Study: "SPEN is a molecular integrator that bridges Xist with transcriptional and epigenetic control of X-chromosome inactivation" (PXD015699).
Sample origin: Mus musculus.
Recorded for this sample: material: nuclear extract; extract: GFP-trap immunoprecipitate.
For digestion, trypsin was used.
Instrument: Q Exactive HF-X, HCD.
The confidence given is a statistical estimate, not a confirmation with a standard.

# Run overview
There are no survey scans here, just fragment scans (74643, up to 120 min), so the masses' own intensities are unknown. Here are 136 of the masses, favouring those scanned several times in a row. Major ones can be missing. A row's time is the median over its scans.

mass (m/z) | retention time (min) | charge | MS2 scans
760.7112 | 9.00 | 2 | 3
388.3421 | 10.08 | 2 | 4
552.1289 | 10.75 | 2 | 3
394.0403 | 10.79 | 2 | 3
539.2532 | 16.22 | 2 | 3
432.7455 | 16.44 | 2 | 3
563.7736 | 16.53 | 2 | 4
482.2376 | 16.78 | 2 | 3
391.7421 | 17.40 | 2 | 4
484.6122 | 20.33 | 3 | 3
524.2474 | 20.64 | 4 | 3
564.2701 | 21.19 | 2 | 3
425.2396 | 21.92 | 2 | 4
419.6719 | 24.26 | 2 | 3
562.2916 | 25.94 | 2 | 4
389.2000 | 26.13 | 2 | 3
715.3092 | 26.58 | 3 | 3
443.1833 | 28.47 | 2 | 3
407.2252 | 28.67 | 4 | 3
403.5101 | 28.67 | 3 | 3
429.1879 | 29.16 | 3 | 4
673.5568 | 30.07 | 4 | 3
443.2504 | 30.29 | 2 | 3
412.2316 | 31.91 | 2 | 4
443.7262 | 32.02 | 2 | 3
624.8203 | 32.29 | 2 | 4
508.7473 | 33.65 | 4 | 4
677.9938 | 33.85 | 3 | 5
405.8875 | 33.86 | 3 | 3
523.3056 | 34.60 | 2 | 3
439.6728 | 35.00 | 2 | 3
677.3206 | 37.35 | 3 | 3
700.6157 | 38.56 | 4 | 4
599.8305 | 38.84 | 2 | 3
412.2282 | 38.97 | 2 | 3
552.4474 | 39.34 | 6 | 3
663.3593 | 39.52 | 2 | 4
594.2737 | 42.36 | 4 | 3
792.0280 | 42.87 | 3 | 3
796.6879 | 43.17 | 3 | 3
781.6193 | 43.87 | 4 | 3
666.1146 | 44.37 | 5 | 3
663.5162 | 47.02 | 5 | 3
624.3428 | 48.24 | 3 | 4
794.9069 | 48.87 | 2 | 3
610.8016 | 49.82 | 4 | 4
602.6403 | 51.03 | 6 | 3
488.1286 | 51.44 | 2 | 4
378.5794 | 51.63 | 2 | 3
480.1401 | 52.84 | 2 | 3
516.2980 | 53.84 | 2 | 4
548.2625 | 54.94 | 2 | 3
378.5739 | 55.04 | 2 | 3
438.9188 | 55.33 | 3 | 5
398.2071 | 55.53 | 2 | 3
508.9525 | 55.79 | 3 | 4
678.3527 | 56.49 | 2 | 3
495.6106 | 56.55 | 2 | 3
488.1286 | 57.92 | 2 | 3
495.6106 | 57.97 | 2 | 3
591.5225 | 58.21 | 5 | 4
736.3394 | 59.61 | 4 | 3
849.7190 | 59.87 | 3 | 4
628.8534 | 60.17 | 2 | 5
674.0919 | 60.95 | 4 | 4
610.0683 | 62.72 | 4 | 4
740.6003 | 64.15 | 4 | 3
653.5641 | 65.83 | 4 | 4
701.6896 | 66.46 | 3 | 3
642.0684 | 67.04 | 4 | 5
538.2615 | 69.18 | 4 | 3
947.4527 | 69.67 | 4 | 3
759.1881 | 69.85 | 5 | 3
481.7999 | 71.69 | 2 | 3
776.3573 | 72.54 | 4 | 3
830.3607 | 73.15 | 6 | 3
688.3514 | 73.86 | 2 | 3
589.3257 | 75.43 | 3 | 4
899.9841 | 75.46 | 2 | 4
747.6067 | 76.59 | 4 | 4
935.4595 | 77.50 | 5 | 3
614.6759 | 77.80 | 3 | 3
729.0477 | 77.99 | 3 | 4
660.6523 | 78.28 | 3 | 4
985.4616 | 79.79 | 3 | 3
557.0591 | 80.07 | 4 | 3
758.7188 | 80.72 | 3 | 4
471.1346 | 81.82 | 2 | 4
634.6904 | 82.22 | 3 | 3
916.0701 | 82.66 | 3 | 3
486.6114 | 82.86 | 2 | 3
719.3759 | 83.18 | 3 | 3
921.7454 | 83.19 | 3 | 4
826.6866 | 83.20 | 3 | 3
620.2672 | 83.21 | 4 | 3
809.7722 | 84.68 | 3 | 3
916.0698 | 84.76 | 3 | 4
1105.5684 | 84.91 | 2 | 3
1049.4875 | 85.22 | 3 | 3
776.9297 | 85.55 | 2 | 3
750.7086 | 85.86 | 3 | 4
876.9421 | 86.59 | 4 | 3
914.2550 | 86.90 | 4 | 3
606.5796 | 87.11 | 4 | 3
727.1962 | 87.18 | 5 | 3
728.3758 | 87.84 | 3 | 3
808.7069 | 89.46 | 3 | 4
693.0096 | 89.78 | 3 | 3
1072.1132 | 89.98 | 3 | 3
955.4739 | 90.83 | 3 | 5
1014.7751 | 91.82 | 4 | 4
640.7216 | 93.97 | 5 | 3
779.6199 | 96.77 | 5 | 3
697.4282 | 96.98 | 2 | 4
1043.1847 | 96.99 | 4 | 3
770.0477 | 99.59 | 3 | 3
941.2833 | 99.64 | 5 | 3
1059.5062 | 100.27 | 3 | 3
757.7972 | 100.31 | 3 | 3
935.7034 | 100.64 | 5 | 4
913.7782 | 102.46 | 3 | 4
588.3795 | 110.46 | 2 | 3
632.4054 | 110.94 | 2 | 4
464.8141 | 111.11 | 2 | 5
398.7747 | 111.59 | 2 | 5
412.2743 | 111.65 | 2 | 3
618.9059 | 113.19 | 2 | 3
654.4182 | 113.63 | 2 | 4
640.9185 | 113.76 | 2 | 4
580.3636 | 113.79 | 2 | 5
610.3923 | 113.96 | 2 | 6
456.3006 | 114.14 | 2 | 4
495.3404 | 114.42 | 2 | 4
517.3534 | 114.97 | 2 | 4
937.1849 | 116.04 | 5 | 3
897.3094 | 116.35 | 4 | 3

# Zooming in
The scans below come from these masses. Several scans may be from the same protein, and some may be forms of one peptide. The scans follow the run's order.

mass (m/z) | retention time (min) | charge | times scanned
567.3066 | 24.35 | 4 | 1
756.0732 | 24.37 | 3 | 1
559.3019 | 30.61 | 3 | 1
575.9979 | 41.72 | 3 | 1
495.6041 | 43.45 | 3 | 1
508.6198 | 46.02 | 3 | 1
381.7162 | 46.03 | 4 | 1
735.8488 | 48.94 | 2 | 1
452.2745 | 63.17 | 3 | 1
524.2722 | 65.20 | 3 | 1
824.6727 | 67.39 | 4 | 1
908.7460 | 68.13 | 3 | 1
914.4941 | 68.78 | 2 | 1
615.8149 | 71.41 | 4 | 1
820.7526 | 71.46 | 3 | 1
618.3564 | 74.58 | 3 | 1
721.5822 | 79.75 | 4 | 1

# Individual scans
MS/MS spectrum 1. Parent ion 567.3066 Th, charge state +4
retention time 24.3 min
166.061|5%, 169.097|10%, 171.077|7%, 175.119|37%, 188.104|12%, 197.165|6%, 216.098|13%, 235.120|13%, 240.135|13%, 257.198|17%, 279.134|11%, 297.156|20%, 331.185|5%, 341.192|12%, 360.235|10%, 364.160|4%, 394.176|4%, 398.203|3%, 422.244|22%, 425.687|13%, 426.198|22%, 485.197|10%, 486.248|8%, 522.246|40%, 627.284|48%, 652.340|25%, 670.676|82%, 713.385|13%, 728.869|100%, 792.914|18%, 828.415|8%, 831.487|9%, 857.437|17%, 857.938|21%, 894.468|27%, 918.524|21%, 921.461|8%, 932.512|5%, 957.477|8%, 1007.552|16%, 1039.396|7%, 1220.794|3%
What each peak is:
175.119 → y_1 +R
422.244 → y_8^2
728.869 → y_13^2
486.248 → y_13^3
792.914 → y_14^2 +K
857.437 → y_15^2 +E
921.461 → y_16^2 +Q
670.676 → y_18^3 +PA
257.198 → b_2 +KK
169.097 → int. PA
188.104 → int. SQ-CO
216.098 → int. SQ
297.156 → int. PAQ
426.198 → int. PAQE
857.938 → y_15^2 13C
Peptide call: KKPAQEKPSQWDTSRGPVAR
How sure: fairly confident, 90%

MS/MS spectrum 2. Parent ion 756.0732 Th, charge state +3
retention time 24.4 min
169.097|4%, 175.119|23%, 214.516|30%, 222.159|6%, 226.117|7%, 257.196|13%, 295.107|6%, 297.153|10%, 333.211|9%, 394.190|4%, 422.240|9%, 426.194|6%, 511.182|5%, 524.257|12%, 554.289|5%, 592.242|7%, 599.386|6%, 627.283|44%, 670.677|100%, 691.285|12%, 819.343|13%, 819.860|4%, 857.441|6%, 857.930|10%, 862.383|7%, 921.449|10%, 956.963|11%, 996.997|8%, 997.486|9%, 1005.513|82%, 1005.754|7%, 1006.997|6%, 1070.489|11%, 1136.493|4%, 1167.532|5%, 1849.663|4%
The same neutral mass as scan 1, at another charge and at about the same time. Shared peaks include scan 1's b_2, y_1, y_8^2, y_15^2, y_16^2 and y_18^3.
What each peak is:
175.119 → y_1 +R
422.240 → y_8^2
857.441 → y_15^2
921.449 → y_16^2 +Q
1005.513 → y_18^2 +PA
670.677 → y_18^3
257.196 → b_2 +KK
996.997 → y_18-NH3^2
297.153 → int. PAQ
554.289 → int. PAQEK
Peptide call: KKPAQEKPSQWDTSRGPVAR
How sure: fairly confident, 90%

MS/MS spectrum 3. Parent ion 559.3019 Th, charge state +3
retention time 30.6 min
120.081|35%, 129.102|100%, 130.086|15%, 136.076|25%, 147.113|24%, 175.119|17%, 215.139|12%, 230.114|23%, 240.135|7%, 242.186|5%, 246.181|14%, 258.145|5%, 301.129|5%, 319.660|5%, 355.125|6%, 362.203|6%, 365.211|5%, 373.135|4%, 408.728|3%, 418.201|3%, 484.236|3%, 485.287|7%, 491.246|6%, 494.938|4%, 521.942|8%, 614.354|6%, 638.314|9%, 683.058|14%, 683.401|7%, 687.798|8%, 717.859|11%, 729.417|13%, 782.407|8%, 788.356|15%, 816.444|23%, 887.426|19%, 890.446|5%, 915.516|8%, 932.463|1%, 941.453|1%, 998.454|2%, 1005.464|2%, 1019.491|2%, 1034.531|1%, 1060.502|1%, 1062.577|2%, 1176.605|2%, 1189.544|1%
What each peak is:
147.113 → y_1 +K
246.181 → y_2 +V
729.417 → y_6
365.211 → y_6^2
816.444 → y_7 +S
408.728 → y_7^2
915.516 → y_8 +V
1062.577 → y_9 +F
717.859 → y_12^2 +EEN
242.186 → b_2 +IK
129.102 → y_1-H2O
130.086 → y_1-NH3
614.354 → y_5-H2O
355.125 → int. EEN-H2O
373.135 → int. EEN
120.081 → immonium F
Peptide call: IKEENFVSPKEEVK
How sure: confident, 99%

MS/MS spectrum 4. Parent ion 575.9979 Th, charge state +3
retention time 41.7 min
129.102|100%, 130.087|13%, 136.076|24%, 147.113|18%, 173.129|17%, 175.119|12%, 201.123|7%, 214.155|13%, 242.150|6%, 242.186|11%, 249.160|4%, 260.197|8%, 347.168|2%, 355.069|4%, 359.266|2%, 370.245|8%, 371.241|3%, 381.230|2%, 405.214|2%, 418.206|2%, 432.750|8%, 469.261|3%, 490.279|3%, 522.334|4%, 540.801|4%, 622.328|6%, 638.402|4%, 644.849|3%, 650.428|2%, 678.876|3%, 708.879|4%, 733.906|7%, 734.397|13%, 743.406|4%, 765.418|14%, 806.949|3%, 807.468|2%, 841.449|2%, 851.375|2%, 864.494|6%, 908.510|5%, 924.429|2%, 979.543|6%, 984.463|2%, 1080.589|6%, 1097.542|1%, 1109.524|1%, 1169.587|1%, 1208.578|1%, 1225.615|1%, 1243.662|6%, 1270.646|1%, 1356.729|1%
What each peak is:
147.113 → y_1 +K
260.197 → y_2 +L
359.266 → y_3 +V
522.334 → y_4 +Y
650.428 → y_5 +K
908.510 → y_7 +EE
979.543 → y_8 +A
490.279 → y_8^2
1080.589 → y_9 +T
540.801 → y_9^2
1243.662 → y_10 +Y
622.328 → y_10^2
1356.729 → y_11 +I
678.876 → y_11^2
806.949 → y_13^2 +KQ
242.186 → b_2 +LK
370.245 → b_3 +Q
733.906 → b_12^2
129.102 → y_1-H2O
130.087 → y_1-NH3
381.230 → y_6-H2O^2
734.397 → y_12-NH3^2
405.214 → int. QIY
136.076 → immonium Y
Peptide call: LKQIYTAEEKYVLK
How sure: confident, 99%

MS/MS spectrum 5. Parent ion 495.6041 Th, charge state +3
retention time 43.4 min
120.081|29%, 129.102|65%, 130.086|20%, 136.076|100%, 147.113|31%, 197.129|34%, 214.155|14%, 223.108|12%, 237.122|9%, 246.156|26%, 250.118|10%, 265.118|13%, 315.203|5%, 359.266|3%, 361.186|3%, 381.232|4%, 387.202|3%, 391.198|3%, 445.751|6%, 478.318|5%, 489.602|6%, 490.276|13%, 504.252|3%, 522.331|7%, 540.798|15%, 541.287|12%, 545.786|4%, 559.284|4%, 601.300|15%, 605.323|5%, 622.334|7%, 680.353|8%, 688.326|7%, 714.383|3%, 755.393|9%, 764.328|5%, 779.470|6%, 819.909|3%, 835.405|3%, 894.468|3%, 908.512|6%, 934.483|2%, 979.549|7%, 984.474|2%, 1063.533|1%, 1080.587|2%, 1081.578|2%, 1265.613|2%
Against scan 4, this peptide measures about 241.18 Da lighter. The peaks in common include scan 4's y_3, y_4, y_7, y_8, y_8^2, y_9, y_9^2 and y_10^2.
What each peak is:
147.113 → y_1 +K
359.266 → y_3 +VL
522.331 → y_4 +Y
779.470 → y_6 +EK
908.512 → y_7 +E
979.549 → y_8 +A
490.276 → y_8^2
1080.587 → y_9 +T
540.798 → y_9^2
622.334 → y_10^2 +Y
129.102 → y_1-H2O
130.086 → y_1-NH3
381.232 → y_6-H2O^2
445.751 → y_7-H2O^2
387.202 → b_3-H2O
559.284 → b_5-H2O
688.326 → b_6-H2O
214.155 → a_2
489.602 → prec-H2O^3
237.122 → int. YT-CO
265.118 → int. YT
136.076 → immonium Y
Peptide call: QIYTAEEKYVLK
How sure: confident, 99%

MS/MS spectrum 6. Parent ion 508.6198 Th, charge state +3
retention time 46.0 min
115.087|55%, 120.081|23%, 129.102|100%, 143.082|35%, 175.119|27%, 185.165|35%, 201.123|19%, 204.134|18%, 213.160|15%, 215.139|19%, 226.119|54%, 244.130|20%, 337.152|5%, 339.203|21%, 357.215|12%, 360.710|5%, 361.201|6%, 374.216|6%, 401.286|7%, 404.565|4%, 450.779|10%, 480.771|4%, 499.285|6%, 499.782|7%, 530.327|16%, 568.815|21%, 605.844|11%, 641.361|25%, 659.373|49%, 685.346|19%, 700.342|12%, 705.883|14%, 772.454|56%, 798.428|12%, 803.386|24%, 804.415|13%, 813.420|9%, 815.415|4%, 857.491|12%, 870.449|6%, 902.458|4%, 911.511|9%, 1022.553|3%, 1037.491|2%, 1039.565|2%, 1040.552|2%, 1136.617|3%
What each peak is:
175.119 → y_1 +R
374.216 → y_4 +AAG
480.771 → y_9^2
605.844 → y_11^2 +HI
641.361 → y_12^2 +A
705.883 → y_13^2 +E
226.119 → b_4^2
360.710 → b_6^2 +IR
215.139 → a_2
120.081 → immonium F
Peptide call: LEAHIRVPSFAAGR
How sure: confident, 99%
Probably co-isolated: AADEPQLLHGAGICK/3 at m/z 508.26, with b_2 143.082, y_7 685.346, y_8 798.428, y_9 911.511, y_10 1039.565, y_11 1136.617

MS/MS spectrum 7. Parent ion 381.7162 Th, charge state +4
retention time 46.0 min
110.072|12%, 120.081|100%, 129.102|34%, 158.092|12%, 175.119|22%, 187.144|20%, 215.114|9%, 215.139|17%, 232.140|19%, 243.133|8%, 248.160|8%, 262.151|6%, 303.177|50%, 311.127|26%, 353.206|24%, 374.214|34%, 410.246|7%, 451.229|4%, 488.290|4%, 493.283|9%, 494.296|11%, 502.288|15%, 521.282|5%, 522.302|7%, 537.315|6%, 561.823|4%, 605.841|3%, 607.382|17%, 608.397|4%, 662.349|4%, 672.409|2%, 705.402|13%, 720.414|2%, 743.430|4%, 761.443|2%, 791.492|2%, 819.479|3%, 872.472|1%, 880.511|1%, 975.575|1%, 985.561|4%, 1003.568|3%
The same neutral mass as scan 6, in a different charge state and at about the same time. Recurring here: that scan's y_1, y_4 and y_11^2.
What each peak is:
175.119 → y_1 +R
232.140 → y_2 +G
303.177 → y_3 +A
374.214 → y_4 +A
521.282 → y_5 +F
537.315 → y_10^2
605.841 → y_11^2 +H
243.133 → b_2 +LE
451.229 → b_4 +AH
720.414 → b_6 +IR
819.479 → b_7 +V
410.246 → b_7^2
1003.568 → b_9 +PS
502.288 → b_9^2
158.092 → y_1-NH3
215.114 → y_2-NH3
985.561 → b_9-H2O
493.283 → b_9-H2O^2
215.139 → a_2
791.492 → a_7
975.575 → a_9
110.072 → immonium H
120.081 → immonium F
Peptide call: LEAHIRVPSFAAGR
How sure: confident, 99%

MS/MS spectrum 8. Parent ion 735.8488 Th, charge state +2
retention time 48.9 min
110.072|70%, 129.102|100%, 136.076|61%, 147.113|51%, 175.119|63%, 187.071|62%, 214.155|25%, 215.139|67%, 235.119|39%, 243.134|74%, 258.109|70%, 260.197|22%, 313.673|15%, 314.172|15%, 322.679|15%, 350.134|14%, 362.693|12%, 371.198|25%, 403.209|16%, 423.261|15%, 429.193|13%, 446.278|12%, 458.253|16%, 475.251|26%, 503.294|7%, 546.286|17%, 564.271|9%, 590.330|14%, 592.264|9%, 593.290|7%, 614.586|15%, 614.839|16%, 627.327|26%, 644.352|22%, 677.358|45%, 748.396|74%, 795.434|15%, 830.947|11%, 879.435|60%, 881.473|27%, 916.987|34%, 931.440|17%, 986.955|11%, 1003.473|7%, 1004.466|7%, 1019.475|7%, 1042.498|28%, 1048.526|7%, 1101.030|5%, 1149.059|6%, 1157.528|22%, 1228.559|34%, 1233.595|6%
What each peak is:
175.119 → y_1 +R
503.294 → y_4 +SQL
590.330 → y_5 +S
677.358 → y_6 +S
748.396 → y_7 +A
879.435 → y_8 +M
1042.498 → y_9 +Y
1157.528 → y_10 +D
1228.559 → y_11 +A
243.134 → b_2 +LE
314.172 → b_3 +A
429.193 → b_4 +D
592.264 → b_5 +Y
215.139 → a_2
564.271 → a_5
187.071 → int. AD
350.134 → int. ADY
136.076 → immonium Y
Peptide call: LEADYMASSSQLR
How sure: confident, 99%

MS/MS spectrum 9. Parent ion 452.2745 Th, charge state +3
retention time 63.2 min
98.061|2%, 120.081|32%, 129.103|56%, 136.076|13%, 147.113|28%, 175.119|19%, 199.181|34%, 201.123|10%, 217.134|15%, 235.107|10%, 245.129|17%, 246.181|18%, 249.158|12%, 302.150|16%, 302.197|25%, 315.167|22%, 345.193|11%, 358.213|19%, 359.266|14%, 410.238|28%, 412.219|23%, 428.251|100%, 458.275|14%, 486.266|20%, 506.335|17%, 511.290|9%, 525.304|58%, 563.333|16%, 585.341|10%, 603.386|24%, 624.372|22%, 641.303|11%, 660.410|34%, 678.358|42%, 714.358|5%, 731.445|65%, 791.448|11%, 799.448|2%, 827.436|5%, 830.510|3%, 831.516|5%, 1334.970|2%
What each peak is:
147.113 → y_1 +K
246.181 → y_2 +V
359.266 → y_3 +L
506.335 → y_4 +F
603.386 → y_5 +P
302.197 → y_5^2
660.410 → y_6 +G
731.445 → y_7 +A
830.510 → y_8 +V
315.167 → b_3 +DAK
428.251 → b_4 +I
525.304 → b_5 +P
624.372 → b_6 +V
129.103 → y_1-H2O
410.238 → b_4-H2O
217.134 → int. PF-CO
245.129 → int. PF
302.150 → int. GPF
358.213 → int. PFL
120.081 → immonium F
Peptide call: DAKIPVAGPFLVK
How sure: confident, 99%

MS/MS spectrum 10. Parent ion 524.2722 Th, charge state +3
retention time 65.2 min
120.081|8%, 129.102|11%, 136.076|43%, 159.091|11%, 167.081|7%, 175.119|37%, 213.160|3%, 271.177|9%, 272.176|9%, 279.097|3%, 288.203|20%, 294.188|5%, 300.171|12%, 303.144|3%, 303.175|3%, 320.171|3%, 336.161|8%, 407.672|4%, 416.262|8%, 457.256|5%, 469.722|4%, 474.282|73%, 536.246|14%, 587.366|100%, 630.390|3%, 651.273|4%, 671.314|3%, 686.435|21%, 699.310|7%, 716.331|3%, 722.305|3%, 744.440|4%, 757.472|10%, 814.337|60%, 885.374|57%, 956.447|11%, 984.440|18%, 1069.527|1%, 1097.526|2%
What each peak is:
175.119 → y_1 +R
288.203 → y_2 +L
474.282 → y_3 +W
587.366 → y_4 +L
294.188 → y_4^2
686.435 → y_5 +V
757.472 → y_6 +A
320.171 → b_2 +YR
536.246 → b_4 +DT
699.310 → b_5 +Y
814.337 → b_6 +D
407.672 → b_6^2
885.374 → b_7 +A
984.440 → b_8 +V
1097.526 → b_9 +L
271.177 → y_2-NH3
457.256 → y_3-NH3
303.144 → b_2-NH3
671.314 → a_5
956.447 → a_8
1069.527 → a_9
213.160 → int. VL
272.176 → int. LW-CO
279.097 → int. YD
300.171 → int. LW
136.076 → immonium Y
159.091 → immonium W
Peptide call: YRDTYDAVLWLR
How sure: confident, 99%

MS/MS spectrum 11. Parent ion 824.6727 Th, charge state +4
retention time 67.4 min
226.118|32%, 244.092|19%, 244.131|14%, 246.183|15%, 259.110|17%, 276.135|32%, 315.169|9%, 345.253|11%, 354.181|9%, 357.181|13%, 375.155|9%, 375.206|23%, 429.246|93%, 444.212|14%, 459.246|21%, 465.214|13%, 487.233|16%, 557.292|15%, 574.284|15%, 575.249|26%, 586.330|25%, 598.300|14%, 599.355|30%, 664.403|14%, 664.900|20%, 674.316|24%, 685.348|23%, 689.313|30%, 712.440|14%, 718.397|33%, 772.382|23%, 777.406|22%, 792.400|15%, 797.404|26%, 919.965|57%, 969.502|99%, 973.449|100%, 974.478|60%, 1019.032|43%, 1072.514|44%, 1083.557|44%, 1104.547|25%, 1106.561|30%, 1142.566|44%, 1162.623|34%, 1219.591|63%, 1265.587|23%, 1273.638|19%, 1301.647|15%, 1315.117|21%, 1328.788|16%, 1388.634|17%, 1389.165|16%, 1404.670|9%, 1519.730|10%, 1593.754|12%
What each peak is:
246.183 → y_2 +VK
345.253 → y_3 +V
1142.566 → y_10
919.965 → y_16^2
969.502 → y_17^2 +V
1019.032 → y_18^2 +V
1083.557 → y_19^2 +E
315.169 → b_3 +TVN
444.212 → b_4 +E
557.292 → b_5 +L
685.348 → b_6 +Q
772.382 → b_7 +S
Peptide call: TVNELQSLSSAEVVVPRDQTPDENDQVVVK
How sure: fairly confident, 90%

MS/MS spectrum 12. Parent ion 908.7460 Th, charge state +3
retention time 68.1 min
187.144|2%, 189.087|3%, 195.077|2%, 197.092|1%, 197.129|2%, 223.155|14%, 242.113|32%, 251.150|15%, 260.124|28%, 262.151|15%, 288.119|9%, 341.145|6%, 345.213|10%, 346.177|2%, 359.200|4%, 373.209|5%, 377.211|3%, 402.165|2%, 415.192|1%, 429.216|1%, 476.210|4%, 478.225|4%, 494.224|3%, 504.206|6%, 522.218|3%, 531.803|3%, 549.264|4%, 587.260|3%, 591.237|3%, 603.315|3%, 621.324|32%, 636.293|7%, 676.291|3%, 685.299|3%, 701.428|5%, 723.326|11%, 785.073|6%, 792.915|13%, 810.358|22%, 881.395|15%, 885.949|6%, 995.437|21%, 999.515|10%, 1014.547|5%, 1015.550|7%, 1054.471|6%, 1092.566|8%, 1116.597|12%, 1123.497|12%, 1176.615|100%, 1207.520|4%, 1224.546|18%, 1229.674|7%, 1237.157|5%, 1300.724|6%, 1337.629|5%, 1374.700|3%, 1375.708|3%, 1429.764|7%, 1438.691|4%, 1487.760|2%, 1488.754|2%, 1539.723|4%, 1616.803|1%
What each peak is:
262.151 → y_2 +SR
478.225 → y_4 +TD
549.264 → y_5 +A
636.293 → y_6 +S
723.326 → y_7 +S
810.358 → y_8 +S
881.395 → y_9 +A
995.437 → y_10 +N
1123.497 → y_11 +Q
1224.546 → y_12 +T
1337.629 → y_13 +L
1539.723 → y_15 +TT
522.218 → b_5
1054.471 → b_11
1207.520 → y_12-NH3
341.145 → b_4-H2O
504.206 → b_5-H2O
591.237 → b_6-H2O
494.224 → a_5
242.113 → int. SAT-H2O
260.124 → int. SAT
288.119 → int. ATD
346.177 → int. LMT
415.192 → int. TQNA
Peptide call: ETAGYSSSSALMTTLTQNASSSATDSR
How sure: confident, 99%

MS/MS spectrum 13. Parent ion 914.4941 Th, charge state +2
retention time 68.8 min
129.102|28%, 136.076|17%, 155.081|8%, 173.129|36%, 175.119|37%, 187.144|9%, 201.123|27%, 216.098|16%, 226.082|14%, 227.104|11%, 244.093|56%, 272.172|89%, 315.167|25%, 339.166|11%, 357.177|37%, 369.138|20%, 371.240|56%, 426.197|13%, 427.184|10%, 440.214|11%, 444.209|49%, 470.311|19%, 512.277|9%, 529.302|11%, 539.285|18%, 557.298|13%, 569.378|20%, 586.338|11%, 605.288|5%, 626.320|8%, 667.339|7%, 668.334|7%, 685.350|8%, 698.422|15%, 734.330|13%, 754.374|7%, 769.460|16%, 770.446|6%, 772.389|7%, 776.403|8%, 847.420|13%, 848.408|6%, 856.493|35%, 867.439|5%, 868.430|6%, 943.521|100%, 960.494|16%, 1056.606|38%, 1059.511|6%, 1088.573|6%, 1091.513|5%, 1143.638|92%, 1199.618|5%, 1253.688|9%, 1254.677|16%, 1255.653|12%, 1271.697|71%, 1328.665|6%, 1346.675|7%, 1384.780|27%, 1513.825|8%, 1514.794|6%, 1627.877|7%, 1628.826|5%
Relative to scan 11, the neutral mass is about 1467.69 Da lighter. Recurring here: scan 11's b_3, b_4, b_5, b_6 and b_7.
What each peak is:
175.119 → y_1 +R
272.172 → y_2 +P
371.240 → y_3 +V
470.311 → y_4 +V
569.378 → y_5 +V
698.422 → y_6 +E
769.460 → y_7 +A
856.493 → y_8 +S
943.521 → y_9 +S
1056.606 → y_10 +L
1143.638 → y_11 +S
1271.697 → y_12 +Q
1384.780 → y_13 +L
1513.825 → y_14 +E
1627.877 → y_15 +N
201.123 → b_2 +TV
315.167 → b_3 +N
444.209 → b_4 +E
557.298 → b_5 +L
685.350 → b_6 +Q
772.389 → b_7 +S
1253.688 → y_12-H2O
1254.677 → y_12-NH3
426.197 → b_4-H2O
427.184 → b_4-NH3
539.285 → b_5-H2O
667.339 → b_6-H2O
754.374 → b_7-H2O
173.129 → a_2
529.302 → a_5
216.098 → int. QS
226.082 → int. NE-H2O
244.093 → int. NE
339.166 → int. NEL-H2O
357.177 → int. NEL
Peptide call: TVNELQSLSSAEVVVPR
How sure: confident, 99%

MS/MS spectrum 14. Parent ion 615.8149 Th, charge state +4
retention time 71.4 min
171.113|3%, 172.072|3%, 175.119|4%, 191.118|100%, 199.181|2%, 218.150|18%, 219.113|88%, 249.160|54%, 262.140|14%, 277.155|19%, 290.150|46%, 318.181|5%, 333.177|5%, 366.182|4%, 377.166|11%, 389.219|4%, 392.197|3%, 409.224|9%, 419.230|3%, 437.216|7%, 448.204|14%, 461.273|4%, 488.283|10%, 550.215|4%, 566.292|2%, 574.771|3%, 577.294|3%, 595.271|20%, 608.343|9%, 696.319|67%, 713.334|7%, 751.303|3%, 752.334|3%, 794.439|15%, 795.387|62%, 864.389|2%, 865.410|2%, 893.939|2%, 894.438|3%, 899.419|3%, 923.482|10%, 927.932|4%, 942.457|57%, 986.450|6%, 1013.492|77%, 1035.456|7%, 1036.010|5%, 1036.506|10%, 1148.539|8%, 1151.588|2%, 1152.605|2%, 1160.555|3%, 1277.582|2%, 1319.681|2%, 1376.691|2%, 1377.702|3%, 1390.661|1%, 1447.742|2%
What each peak is:
218.150 → y_2 +AK
333.177 → y_3 +D
461.273 → y_4 +K
608.343 → y_5 +F
794.439 → y_7 +SV
923.482 → y_8 +E
1151.588 → y_10 +DL
1319.681 → y_12 +PA
1376.691 → y_13 +G
1447.742 → y_14 +A
893.939 → y_17^2 +SDH
1036.010 → y_20^2 +GNL
277.155 → b_2 +LY
1013.492 → b_9
249.160 → a_2
894.438 → y_17^2 13C
1036.506 → y_20^2 13C
1377.702 → y_13 13C
Peptide call: LYIGNLSDHAGPADLESVFKDAK
How sure: confident, 99%
Probably co-isolated: AFAFVTFADDK/2 at m/z 616.30, with b_2 219.113, y_2 262.140, b_3 290.150, y_3 377.166, b_4 437.216, y_4 448.204, y_5 595.271, y_6 696.319, y_7 795.387, y_8 942.457, y_10 1160.555

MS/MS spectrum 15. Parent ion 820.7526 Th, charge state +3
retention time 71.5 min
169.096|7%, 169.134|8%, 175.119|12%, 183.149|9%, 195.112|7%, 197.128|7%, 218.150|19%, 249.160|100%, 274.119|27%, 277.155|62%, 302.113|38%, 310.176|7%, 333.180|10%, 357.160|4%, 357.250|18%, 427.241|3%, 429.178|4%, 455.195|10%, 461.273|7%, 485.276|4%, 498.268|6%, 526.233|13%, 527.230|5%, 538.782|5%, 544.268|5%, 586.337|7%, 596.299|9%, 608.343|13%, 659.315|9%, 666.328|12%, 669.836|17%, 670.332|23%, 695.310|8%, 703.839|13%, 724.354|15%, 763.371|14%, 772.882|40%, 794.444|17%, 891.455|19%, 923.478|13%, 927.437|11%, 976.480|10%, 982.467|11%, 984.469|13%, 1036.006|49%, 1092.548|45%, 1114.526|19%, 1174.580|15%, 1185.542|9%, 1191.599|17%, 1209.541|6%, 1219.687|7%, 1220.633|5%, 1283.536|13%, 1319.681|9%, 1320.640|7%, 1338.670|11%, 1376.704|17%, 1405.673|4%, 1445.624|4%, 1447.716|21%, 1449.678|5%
Same neutral mass as scan 14, at another charge and at about the same time. Shared peaks include that scan's y_4, y_5, y_7, y_8, y_12, y_13, y_14 and y_20^2.
What each peak is:
218.150 → y_2 +AK
333.180 → y_3 +D
461.273 → y_4 +K
608.343 → y_5 +F
794.444 → y_7 +SV
923.478 → y_8 +E
1319.681 → y_12
1376.704 → y_13 +G
1447.716 → y_14 +A
1036.006 → y_20^2
1092.548 → y_21^2 +I
277.155 → b_2 +LY
544.268 → b_5-NH3
703.839 → b_14-H2O^2
249.160 → a_2
169.096 → int. PA
Peptide call: LYIGNLSDHAGPADLESVFKDAK
How sure: confident, 99%

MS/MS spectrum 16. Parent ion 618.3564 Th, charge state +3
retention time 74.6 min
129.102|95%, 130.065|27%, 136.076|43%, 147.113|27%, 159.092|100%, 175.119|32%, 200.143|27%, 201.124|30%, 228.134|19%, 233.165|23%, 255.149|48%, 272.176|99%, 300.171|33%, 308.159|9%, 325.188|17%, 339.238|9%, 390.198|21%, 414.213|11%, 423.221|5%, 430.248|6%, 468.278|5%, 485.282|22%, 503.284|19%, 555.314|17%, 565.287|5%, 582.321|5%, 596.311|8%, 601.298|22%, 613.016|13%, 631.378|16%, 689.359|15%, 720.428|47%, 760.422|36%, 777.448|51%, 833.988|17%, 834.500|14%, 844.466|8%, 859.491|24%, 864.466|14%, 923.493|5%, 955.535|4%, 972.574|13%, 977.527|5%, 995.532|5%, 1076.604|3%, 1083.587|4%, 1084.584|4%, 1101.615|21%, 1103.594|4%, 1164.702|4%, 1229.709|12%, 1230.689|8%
What each peak is:
147.113 → y_1 +K
390.198 → y_3 +NE
503.284 → y_4 +I
631.378 → y_5 +K
760.422 → y_6 +E
859.491 → y_7 +V
430.248 → y_7^2
972.574 → y_8 +L
1101.615 → y_9 +E
1229.709 → y_10 +K
720.428 → y_12^2 +PL
777.448 → y_13^2 +N
833.988 → y_14^2 +L
300.171 → b_2 +WL
414.213 → b_3 +N
129.102 → y_1-H2O
1084.584 → y_9-NH3
864.466 → b_7-NH3
272.176 → a_2
228.134 → int. LN
325.188 → int. LNP
339.238 → int. PLK
468.278 → int. PLKE
159.092 → immonium W
Peptide call: WLNPLKELVEKINEK
How sure: confident, 99%

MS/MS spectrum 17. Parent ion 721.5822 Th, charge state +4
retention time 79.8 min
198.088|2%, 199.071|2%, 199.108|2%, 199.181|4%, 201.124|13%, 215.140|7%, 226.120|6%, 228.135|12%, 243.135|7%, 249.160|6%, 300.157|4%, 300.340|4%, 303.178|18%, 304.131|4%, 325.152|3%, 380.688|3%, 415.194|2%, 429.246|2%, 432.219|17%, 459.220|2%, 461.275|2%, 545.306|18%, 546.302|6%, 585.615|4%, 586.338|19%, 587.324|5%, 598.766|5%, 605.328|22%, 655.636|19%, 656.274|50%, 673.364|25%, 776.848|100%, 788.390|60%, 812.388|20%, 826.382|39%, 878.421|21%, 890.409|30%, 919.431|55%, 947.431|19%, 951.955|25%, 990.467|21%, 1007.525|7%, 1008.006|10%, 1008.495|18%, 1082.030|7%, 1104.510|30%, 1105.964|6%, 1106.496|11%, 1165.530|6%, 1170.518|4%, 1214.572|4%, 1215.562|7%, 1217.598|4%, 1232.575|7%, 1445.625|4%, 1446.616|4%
What each peak is:
303.178 → y_2 +QR
432.219 → y_3 +E
545.306 → y_4 +L
673.364 → y_5 +Q
788.390 → y_6 +D
919.431 → y_7 +M
990.467 → y_8 +A
1104.510 → y_9 +N
1232.575 → y_10 +Q
325.152 → b_5^2
598.766 → b_9^2
656.274 → b_10^2 +D
776.848 → b_12^2 +LQ
826.382 → b_13^2 +V
890.409 → b_14^2 +Q
947.431 → b_15^2 +N
655.636 → b_16^3 +A
415.194 → y_3-NH3
1214.572 → y_10-H2O
215.140 → int. LE-CO
228.135 → int. QV
243.135 → int. LE
Peptide call: DRFTEMREMDLQVQNAMDQLEQR
How sure: confident, 99%

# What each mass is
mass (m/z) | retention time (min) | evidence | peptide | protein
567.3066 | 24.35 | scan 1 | KKPAQEKPSQWDTSRGPVAR | Predicted gene 4779 (A0A1B0GR91)
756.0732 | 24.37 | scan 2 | KKPAQEKPSQWDTSRGPVAR | Predicted gene 4779 (A0A1B0GR91)
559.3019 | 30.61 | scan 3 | IKEENFVSPKEEVK | Igf2bp3
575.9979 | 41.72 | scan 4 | LKQIYTAEEKYVLK | Smc5
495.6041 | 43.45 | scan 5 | QIYTAEEKYVLK | Smc5
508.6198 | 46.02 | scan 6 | LEAHIRVPSFAAGR | Igf2bp3
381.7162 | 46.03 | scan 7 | LEAHIRVPSFAAGR | Igf2bp3
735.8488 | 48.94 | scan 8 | LEADYMASSSQLR | Smc5
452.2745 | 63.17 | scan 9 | DAKIPVAGPFLVK | Igf2bp3
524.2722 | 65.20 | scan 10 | YRDTYDAVLWLR | Smc5
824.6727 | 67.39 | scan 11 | TVNELQSLSSAEVVVPRDQTPDENDQVVVK | Igf2bp3
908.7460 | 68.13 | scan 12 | ETAGYSSSSALMTTLTQNASSSATDSR | Ing3
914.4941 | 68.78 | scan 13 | TVNELQSLSSAEVVVPR | Igf2bp3
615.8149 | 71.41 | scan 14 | LYIGNLSDHAGPADLESVFKDAK | Igf2bp3
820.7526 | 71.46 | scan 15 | LYIGNLSDHAGPADLESVFKDAK | Igf2bp3
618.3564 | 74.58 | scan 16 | WLNPLKELVEKINEK | Smc5
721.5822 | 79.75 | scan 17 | DRFTEMREMDLQVQNAMDQLEQR | Ing3

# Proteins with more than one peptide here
- Scans 3, 6, 7, 9, 11, 13, 14 and 15: 6 peptides of Insulin-like growth factor 2 mRNA-binding protein 3 (Igf2bp3, Q9CPN8). These scans cover residues 4-36, 474-501 and 509-538 of its 579 residues.
- Scans 4, 5, 8, 10 and 16: 5 peptides of Structural maintenance of chromosomes protein 5 (Smc5, Q8CG46). These scans cover residues 460-471, 609-622, 784-796 and 928-942 of its 1101 residues.
- Scans 12 and 17: 2 peptides of Inhibitor of growth protein 3 (Ing3, Q8VEK6). These scans cover residues 20-42 and 271-297 of its 421 residues.